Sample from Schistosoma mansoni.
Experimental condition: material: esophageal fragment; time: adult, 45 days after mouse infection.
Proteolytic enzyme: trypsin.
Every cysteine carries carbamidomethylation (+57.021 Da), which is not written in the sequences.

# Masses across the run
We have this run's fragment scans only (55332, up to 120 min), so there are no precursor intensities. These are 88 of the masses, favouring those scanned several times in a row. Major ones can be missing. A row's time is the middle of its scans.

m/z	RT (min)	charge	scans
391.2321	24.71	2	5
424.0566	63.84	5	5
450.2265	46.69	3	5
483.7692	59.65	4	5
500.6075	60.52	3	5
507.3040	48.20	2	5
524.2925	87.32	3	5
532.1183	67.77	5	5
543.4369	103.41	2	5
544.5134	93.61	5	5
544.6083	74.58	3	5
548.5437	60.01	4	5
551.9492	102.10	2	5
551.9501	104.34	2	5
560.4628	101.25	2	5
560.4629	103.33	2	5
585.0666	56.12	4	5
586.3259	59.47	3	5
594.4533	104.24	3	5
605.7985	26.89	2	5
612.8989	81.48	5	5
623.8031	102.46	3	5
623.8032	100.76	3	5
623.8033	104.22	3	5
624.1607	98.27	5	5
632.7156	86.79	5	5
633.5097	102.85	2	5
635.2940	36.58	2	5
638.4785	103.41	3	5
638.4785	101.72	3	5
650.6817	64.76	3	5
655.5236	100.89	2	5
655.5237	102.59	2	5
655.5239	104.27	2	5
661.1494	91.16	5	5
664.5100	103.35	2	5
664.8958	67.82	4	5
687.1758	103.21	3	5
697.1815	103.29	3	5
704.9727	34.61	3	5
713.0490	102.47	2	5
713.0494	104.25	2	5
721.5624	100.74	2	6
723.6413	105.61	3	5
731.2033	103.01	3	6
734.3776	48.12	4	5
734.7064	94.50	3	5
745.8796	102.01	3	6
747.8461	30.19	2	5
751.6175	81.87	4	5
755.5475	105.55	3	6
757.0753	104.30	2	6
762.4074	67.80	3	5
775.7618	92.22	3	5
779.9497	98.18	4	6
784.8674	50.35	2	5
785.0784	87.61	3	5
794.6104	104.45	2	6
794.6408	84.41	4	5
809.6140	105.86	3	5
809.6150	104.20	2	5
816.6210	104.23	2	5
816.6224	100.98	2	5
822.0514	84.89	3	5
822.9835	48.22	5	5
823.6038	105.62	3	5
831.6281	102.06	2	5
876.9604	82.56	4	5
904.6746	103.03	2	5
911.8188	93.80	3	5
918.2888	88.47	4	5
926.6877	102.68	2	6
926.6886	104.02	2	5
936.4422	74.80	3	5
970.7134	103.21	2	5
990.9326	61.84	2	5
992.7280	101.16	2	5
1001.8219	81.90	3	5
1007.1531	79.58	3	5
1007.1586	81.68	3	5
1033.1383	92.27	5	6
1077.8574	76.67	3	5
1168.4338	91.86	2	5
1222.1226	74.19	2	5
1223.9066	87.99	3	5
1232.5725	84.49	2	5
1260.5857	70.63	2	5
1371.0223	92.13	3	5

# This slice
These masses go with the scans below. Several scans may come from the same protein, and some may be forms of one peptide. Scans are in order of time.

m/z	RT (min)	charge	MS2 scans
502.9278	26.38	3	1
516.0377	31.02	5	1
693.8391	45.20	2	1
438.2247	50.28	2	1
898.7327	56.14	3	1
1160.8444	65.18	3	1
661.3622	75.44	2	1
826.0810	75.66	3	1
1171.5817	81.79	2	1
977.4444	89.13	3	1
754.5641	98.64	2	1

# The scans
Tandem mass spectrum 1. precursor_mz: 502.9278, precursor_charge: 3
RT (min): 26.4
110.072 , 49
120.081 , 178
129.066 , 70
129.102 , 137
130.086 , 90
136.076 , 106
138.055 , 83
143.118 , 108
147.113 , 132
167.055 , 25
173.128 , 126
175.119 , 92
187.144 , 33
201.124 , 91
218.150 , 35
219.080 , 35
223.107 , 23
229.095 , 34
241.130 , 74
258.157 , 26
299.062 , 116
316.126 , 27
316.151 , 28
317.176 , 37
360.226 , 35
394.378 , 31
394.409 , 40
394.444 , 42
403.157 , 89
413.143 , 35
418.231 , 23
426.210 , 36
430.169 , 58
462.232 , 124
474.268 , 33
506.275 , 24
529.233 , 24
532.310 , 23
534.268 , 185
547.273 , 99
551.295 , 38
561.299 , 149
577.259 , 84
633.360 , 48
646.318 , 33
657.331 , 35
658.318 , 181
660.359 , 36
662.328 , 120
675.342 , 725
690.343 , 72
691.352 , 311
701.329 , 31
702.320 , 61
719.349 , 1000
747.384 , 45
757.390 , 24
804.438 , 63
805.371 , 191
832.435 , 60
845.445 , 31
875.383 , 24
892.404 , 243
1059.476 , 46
Best candidate: TRFEQGINSNNVK (99%)
Source protein: Putative cortactin (A0A3Q0KVC0)
Explained peaks:
719.349: b(6)
675.342: y(6)
691.352: a(6)
534.268: b(4)
658.318: y(6)-NH3
120.081: F immonium
561.299: y(5)
129.102: y(1)-H2O
147.113: y(1)
662.328: b(5)
130.086: y(1)-NH3
241.130: b(2)-NH3
804.438: a(7)
702.320: b(6)-NH3
832.435: b(7)
430.169: int. NSNN
360.226: y(3)
657.331: y(6)-H2O
229.095: int. NN
474.268: y(4)
845.445: y(8)
701.329: b(6)-H2O
316.126: int. NSN
258.157: b(2)
506.275: a(4)
Probable second peptide in the scan: LSDLDGETR (2+, m/z 503.25): y(1) 175.119, b(2) 201.124, b(3) 316.151, y(4) 462.232, y(5) 577.259, y(6) 690.343, y(7) 805.371, y(8) 892.404

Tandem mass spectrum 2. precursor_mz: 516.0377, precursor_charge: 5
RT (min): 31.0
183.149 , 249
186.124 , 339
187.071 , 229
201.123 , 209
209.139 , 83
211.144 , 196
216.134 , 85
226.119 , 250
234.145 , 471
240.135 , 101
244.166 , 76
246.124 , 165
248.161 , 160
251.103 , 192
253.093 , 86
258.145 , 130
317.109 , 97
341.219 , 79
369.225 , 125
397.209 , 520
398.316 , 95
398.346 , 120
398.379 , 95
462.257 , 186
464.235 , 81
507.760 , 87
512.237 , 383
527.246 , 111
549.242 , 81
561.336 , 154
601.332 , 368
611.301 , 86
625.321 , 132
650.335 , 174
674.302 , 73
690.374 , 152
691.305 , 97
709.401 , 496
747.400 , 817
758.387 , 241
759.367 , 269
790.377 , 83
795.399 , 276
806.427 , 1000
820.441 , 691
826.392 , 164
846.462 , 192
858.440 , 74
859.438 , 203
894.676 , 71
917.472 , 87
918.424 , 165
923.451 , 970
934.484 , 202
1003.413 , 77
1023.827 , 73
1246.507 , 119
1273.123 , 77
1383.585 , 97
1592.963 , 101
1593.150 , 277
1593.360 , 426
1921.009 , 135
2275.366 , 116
Best candidate: SALSWDHHEQTSHHPSQVDYSK (90%)
Source protein: Putative cortactin (A0A3Q0KVC0)
Explained peaks:
923.451: y(8)
397.209: y(3)
234.145: y(2)
512.237: y(4)
826.392: y(7)
611.301: y(5)
216.134: y(2)-H2O
244.166: a(3)

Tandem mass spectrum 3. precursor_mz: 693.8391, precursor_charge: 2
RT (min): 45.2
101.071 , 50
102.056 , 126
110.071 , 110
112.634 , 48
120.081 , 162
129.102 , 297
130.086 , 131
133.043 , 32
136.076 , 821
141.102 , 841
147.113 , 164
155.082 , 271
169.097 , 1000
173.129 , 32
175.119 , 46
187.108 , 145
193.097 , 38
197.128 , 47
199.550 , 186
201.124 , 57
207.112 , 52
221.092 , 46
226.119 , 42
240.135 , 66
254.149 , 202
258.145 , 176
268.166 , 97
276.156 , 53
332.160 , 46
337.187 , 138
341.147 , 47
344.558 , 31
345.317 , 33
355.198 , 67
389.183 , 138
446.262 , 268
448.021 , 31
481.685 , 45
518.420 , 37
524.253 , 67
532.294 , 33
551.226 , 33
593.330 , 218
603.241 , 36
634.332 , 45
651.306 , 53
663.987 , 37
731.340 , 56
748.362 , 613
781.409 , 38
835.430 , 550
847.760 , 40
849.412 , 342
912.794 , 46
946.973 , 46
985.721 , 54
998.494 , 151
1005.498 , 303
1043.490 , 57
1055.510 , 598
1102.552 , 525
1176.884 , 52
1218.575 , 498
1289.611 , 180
Best candidate: PAYGYGGQFGIEK (99%)
Source protein: Putative cortactin (A0A3Q0KVC0)
Explained peaks:
169.097: b(2)
141.102: a(2)
136.076: Y immonium
1055.510: y(10)
835.430: y(8)
1218.575: y(11)
129.102: y(1)-H2O
446.262: y(4)
593.330: y(5)
1289.611: y(12)
258.145: y(2)-H2O
147.113: y(1)
120.081: F immonium
998.494: y(9)
389.183: b(4)
130.086: y(1)-NH3
102.056: E immonium
276.156: y(2)
101.071: Q immonium
332.160: b(3)
221.092: int. YG
193.097: int. YG-CO

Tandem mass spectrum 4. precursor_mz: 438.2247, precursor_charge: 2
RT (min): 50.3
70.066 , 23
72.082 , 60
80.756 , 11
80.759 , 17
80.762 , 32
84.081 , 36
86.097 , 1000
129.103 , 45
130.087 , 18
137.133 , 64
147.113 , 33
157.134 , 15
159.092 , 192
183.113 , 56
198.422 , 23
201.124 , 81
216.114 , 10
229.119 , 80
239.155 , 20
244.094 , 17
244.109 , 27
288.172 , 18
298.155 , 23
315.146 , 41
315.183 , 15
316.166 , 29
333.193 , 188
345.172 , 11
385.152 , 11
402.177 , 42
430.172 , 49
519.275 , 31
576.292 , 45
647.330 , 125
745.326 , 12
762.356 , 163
Best candidate: IDAGWWK (99%)
Source protein: Putative cortactin (A0A3Q0KVC0)
Explained peaks:
86.097: L/I immonium
159.092: W immonium
333.193: y(2)
762.356: y(6)
647.330: y(5)
201.124: a(2)
229.119: b(2)
430.172: int. DAGW
129.103: y(1)-H2O
576.292: y(4)
315.146: int. AGW
84.081: K-NH3 immonium
147.113: y(1)
519.275: y(3)
316.166: y(2)-NH3
244.109: int. GW
130.087: y(1)-NH3
244.094: int. DAG
315.183: y(2)-H2O
745.326: y(6)-NH3
216.114: int. GW-CO

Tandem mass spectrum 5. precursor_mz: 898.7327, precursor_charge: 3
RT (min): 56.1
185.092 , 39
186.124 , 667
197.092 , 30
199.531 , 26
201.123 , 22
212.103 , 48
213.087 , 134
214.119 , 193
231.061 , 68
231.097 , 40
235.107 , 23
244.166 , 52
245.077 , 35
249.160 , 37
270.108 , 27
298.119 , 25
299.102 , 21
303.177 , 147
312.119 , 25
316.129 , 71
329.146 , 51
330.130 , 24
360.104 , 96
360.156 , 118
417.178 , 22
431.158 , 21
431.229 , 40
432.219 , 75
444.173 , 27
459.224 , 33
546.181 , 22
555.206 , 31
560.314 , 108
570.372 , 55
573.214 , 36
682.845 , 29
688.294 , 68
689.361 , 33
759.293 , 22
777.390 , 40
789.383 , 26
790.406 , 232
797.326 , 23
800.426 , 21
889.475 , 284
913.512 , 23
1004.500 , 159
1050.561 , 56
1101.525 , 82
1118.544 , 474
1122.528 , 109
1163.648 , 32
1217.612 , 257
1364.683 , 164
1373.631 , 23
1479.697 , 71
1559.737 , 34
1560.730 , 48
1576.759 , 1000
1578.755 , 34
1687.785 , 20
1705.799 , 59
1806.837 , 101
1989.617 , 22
Best candidate: NVDDEWETEPDFVNDVTEKEQR (99%)
Source protein: Putative cortactin (A0A3Q0KVC0)
Explained peaks:
1576.759: y(13)
186.124: a(2)
1118.544: y(9)
889.475: y(7)
1217.612: y(10)
790.406: y(6)
214.119: b(2)
1364.683: y(11)
1004.500: y(8)
303.177: y(2)
213.087: int. PD
360.156: int. PDF
560.314: y(4)
1806.837: y(15)
360.104: int. DDE
1101.525: y(9)-NH3
432.219: y(3)
1479.697: y(12)
316.129: int. EW
231.061: int. DD
688.294: int. PDFVND
1705.799: y(14)
329.146: b(3)
1560.730: y(13)-NH3 M+1
231.097: int. ET
185.092: int. PD-CO
573.214: b(5)
245.077: int. DE
1559.737: y(13)-NH3
459.224: int. PDFV
689.361: y(5)
555.206: b(5)-H2O
197.092: b(2)-NH3
682.845: y(11) 2+
444.173: b(4)
312.119: b(3)-NH3
298.119: int. EW-H2O
330.130: int. VDD
759.293: b(6)
546.181: int. DDEW
201.123: int. VT
417.178: int. WET
431.158: int. DEW
1687.785: y(14)-H2O
Probable second peptide in the scan: TDLAVTHEAASYNPNHITAQQYFSPNINTQIHLDDIGRPK (5+, m/z 898.85): y(2) 244.166, y(5) 570.372, y(7) 800.426, y(8) 913.512, y(10) 1163.648, b(13) 1373.631

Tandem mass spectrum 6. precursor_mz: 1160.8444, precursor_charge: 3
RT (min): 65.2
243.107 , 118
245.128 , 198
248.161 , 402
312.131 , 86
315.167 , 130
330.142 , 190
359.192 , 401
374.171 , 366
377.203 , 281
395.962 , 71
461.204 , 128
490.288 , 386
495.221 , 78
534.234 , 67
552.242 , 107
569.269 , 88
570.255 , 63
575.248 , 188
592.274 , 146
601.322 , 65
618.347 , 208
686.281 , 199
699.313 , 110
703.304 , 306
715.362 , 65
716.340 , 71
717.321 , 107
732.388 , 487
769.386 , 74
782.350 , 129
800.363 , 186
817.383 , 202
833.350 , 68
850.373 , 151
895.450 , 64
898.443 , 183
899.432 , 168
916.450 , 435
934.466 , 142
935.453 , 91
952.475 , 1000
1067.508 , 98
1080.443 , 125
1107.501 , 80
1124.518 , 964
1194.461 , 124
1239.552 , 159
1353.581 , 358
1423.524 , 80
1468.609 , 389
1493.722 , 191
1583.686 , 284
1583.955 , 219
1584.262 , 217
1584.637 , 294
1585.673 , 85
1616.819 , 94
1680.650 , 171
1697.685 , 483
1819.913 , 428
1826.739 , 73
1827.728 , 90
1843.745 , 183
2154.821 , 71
Best candidate: SLNSQGFTVPFESNQFNDDNDGDGYNQLETK (99%)
Source protein: Putative cortactin (A0A3Q0KVC0)
Explained peaks:
952.475: y(8)
1124.518: y(10)
732.388: y(6)
1697.685: y(15)
916.450: b(9)-H2O
248.161: y(2)
359.192: y(3)-H2O
1468.609: y(13)
490.288: y(4)
374.171: int. PFE
1353.581: y(12)
703.304: int. PFESNQ
1583.686: y(28) 2+
377.203: y(3)
618.347: y(5)
817.383: b(8)-H2O
245.128: int. PF
330.142: int. NSQ
575.248: int. PFESN
1680.650: y(15)-NH3
1239.552: y(11)
934.466: b(9)
315.167: b(3)
461.204: int. PFES
243.107: int. NQ
717.321: b(7)-NH3
1067.508: y(9)
935.453: y(8)-NH3
1827.728: y(16)-NH3
569.269: b(6)-H2O
312.131: int. NSQ-H2O
1107.501: y(10)-NH3
1826.739: y(16)-H2O
716.340: b(7)-H2O
601.322: y(5)-NH3
715.362: y(6)-NH3
895.450: y(7)
570.255: b(6)-NH3

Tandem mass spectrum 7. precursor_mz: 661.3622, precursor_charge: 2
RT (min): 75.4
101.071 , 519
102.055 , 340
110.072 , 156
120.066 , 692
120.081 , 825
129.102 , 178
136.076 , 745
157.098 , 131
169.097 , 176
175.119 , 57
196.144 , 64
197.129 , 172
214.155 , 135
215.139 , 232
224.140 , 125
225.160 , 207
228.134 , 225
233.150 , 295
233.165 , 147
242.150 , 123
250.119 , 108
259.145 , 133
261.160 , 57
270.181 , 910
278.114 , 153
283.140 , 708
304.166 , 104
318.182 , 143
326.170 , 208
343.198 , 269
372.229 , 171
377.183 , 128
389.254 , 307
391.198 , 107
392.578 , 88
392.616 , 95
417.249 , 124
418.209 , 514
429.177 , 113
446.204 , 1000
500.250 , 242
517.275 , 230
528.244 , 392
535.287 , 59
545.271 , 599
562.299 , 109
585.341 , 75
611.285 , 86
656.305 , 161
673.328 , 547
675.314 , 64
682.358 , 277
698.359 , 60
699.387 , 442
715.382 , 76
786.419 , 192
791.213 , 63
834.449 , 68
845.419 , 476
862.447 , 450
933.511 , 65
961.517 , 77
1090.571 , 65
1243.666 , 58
Best candidate: VGLFPANYVQLT (99%)
Source protein: Putative cortactin (A0A3Q0KVC0)
Explained peaks:
446.204: int. PANY
270.181: b(3)
120.081: F immonium
136.076: Y immonium
283.140: int. PAN
120.066: y(1)
545.271: int. PANYV
673.328: int. PANYVQ
101.071: Q immonium
845.419: b(8)-NH3
862.447: b(8)
699.387: b(7)
102.055: y(1)-H2O
389.254: a(4)
233.150: y(2)
682.358: b(7)-NH3
343.198: y(3)-H2O
215.139: y(2)-H2O
228.134: int. VQ
129.102: a(2)
169.097: int. PA
278.114: int. NY
233.165: int. LF-CO
318.182: int. GLF
214.155: int. QL-CO
157.098: b(2)
377.183: int. NYV
417.249: b(4)
242.150: int. QL
250.119: int. NY-CO
391.198: int. YVQ
961.517: b(9)
585.341: b(6)
834.449: a(8)
261.160: int. LF

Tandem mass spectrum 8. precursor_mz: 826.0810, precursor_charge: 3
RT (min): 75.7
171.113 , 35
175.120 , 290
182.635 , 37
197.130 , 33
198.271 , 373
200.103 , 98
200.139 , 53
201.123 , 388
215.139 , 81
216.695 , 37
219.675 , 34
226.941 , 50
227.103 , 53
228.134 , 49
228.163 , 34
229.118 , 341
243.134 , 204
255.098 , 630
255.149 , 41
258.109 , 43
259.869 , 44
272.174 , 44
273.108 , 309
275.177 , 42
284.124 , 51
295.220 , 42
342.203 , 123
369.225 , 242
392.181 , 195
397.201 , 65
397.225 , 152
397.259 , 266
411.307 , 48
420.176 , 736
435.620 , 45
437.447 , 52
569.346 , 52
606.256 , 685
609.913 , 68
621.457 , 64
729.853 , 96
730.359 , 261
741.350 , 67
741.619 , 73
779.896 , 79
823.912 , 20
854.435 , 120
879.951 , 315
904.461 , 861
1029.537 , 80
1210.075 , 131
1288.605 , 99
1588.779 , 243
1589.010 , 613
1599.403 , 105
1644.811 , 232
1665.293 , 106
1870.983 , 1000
Best candidate: [Acetyl]-TEFWIISVPGERDPNQVYQR (90%)
Source protein: V-type proton ATPase subunit C (A0A3Q0KVA0)
Explained peaks:
1870.983: y(16)
904.461: y(7)
420.176: b(3)
606.256: b(4)
255.098: b(2)-H2O
201.123: int. IS
273.108: b(2)
175.120: y(1)
1644.811: y(14)
392.181: a(3)
729.853: y(12) 2+
200.139: int. QV-CO
284.124: int. PGE
228.134: int. QV
197.130: int. VP

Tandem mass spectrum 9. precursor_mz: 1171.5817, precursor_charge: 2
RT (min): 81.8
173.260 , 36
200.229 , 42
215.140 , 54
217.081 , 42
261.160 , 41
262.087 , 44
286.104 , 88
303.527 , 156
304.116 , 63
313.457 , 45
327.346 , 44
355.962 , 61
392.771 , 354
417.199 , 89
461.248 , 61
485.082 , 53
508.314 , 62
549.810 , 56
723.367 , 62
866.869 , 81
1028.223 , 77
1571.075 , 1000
Best candidate: SSELIFEDQDNGLWTVTLFK (60%)
Source protein: V-type proton ATPase subunit C (A0A3Q0KVA0), if the peptide is right
Explained peaks:
417.199: b(4)
286.104: b(3)-H2O
304.116: b(3)
508.314: y(4)

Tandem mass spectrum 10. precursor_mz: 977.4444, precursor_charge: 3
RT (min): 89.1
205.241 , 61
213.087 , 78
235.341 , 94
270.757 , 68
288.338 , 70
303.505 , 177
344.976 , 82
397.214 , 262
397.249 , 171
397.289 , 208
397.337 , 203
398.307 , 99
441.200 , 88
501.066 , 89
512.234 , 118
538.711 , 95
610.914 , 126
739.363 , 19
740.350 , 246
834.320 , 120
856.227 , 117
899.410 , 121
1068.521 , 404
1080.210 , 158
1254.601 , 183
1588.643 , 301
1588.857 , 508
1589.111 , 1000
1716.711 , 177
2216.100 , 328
Best candidate: [Gln->pyro-Glu]-QDKSALSWDHHEQTSHHPSQVDYSK (60%)
Source protein: Putative cortactin (A0A3Q0KVC0), if the peptide is right
Explained peaks:
397.214: y(3)
1716.711: b(15)-NH3
899.410: b(8)
512.234: y(4)
213.087: b(4)-NH3 2+
739.363: y(6)

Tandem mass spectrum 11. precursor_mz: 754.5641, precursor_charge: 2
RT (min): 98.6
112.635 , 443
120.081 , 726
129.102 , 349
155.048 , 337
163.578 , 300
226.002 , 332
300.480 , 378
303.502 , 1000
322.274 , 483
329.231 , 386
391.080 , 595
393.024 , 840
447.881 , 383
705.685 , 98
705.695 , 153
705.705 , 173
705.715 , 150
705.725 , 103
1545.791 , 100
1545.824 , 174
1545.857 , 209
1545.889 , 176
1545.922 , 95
Best candidate: unidentified

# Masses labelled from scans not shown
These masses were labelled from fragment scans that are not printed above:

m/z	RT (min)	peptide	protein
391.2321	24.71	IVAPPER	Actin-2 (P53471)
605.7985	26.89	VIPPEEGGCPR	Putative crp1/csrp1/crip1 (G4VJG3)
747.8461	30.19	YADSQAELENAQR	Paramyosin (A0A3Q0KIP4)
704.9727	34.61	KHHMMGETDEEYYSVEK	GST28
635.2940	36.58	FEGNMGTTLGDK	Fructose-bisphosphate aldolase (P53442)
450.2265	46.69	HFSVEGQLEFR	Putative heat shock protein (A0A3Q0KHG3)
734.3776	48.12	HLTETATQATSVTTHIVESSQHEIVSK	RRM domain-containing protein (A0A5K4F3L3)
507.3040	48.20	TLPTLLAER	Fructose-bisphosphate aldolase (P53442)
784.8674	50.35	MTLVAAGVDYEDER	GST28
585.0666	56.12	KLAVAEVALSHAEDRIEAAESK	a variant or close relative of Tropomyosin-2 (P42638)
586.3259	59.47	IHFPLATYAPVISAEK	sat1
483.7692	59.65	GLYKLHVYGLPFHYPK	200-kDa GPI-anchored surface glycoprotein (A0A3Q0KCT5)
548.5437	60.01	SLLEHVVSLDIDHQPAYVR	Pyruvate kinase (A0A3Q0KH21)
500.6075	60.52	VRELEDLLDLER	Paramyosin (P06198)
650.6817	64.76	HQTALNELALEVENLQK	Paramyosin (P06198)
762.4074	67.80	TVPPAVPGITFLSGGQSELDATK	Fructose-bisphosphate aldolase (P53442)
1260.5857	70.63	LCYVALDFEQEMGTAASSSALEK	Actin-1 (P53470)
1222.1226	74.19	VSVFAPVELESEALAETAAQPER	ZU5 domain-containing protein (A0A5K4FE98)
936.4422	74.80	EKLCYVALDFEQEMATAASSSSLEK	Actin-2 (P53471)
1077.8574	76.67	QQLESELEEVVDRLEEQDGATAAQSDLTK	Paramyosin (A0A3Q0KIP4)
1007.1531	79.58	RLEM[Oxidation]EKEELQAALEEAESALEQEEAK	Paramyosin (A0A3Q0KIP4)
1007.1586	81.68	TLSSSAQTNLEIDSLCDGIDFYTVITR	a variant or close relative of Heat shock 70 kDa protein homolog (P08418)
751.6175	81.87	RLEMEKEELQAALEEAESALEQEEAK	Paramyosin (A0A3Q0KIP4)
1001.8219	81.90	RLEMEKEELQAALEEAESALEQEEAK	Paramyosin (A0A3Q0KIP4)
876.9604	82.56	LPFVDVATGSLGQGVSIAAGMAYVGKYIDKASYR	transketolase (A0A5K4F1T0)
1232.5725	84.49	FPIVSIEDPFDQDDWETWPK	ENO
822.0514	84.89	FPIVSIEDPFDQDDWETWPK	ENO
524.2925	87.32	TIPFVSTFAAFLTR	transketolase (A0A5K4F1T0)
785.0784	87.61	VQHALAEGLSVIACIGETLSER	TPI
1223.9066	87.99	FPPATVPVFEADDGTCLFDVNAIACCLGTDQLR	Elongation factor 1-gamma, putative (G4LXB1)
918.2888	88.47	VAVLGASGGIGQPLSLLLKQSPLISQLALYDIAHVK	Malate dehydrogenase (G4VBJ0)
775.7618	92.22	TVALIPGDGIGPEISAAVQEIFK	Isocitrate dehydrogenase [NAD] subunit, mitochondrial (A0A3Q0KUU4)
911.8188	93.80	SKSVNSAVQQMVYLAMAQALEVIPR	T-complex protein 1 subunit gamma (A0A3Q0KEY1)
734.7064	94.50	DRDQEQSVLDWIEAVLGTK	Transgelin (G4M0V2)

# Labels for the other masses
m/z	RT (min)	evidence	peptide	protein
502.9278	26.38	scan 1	TRFEQGINSNNVK	Putative cortactin (A0A3Q0KVC0)
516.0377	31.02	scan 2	SALSWDHHEQTSHHPSQVDYSK	Putative cortactin (A0A3Q0KVC0)
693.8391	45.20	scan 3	PAYGYGGQFGIEK	Putative cortactin (A0A3Q0KVC0)
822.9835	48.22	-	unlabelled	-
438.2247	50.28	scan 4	IDAGWWK	Putative cortactin (A0A3Q0KVC0)
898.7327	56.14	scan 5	NVDDEWETEPDFVNDVTEKEQR	Putative cortactin (A0A3Q0KVC0)
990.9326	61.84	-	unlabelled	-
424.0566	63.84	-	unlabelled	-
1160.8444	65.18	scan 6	SLNSQGFTVPFESNQFNDDNDGDGYNQLETK	Putative cortactin (A0A3Q0KVC0)
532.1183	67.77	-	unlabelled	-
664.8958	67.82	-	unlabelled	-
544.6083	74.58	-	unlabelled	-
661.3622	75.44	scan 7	VGLFPANYVQLT	Putative cortactin (A0A3Q0KVC0)
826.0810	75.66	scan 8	[Acetyl]-TEFWIISVPGERDPNQVYQR	V-type proton ATPase subunit C (A0A3Q0KVA0)
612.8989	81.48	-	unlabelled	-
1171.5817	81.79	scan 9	SSELIFEDQDNGLWTVTLFK (uncertain)	V-type proton ATPase subunit C (A0A3Q0KVA0), if the peptide is right
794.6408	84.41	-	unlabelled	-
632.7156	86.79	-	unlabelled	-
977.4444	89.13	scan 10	[Gln->pyro-Glu]-QDKSALSWDHHEQTSHHPSQVDYSK (uncertain)	Putative cortactin (A0A3Q0KVC0), if the peptide is right
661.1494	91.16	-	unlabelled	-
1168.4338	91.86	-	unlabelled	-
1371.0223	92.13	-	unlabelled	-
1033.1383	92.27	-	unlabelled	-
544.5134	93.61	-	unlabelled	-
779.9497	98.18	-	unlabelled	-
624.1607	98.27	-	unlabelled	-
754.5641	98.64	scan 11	unlabelled	-
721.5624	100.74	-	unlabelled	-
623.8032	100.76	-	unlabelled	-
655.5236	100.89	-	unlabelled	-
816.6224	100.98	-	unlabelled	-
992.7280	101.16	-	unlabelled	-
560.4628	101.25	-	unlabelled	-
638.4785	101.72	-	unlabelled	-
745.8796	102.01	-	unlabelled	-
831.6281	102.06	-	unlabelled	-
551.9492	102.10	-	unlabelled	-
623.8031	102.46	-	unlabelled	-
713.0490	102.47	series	likely a PEG-type polymer or detergent, one of a series 44.026 Da apart in neutral mass	-
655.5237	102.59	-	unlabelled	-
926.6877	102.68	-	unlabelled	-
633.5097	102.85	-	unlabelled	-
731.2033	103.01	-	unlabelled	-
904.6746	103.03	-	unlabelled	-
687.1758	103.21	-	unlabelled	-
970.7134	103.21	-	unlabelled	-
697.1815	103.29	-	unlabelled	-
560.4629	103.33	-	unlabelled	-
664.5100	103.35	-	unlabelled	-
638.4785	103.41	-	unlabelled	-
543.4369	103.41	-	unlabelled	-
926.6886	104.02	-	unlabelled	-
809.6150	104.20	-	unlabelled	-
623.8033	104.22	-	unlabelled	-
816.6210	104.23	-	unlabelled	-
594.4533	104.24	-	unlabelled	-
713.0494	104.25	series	likely a PEG-type polymer or detergent, one of a series 44.026 Da apart in neutral mass	-
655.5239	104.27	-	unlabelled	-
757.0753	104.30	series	likely a PEG-type polymer or detergent, one of a series 44.026 Da apart in neutral mass	-
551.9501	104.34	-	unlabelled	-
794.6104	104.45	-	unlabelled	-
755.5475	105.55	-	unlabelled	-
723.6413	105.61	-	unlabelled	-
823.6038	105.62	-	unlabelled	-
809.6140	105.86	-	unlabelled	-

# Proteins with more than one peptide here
- Scans 1, 2, 3, 4, 5, 6 and 7: 7 peptides of Putative cortactin (A0A3Q0KVC0). These scans cover residues 6-27, 66-78, 158-179, 228-240, 348-378, 434-440 and 447-458 of its 458 residues. Scan 10 may belong here too.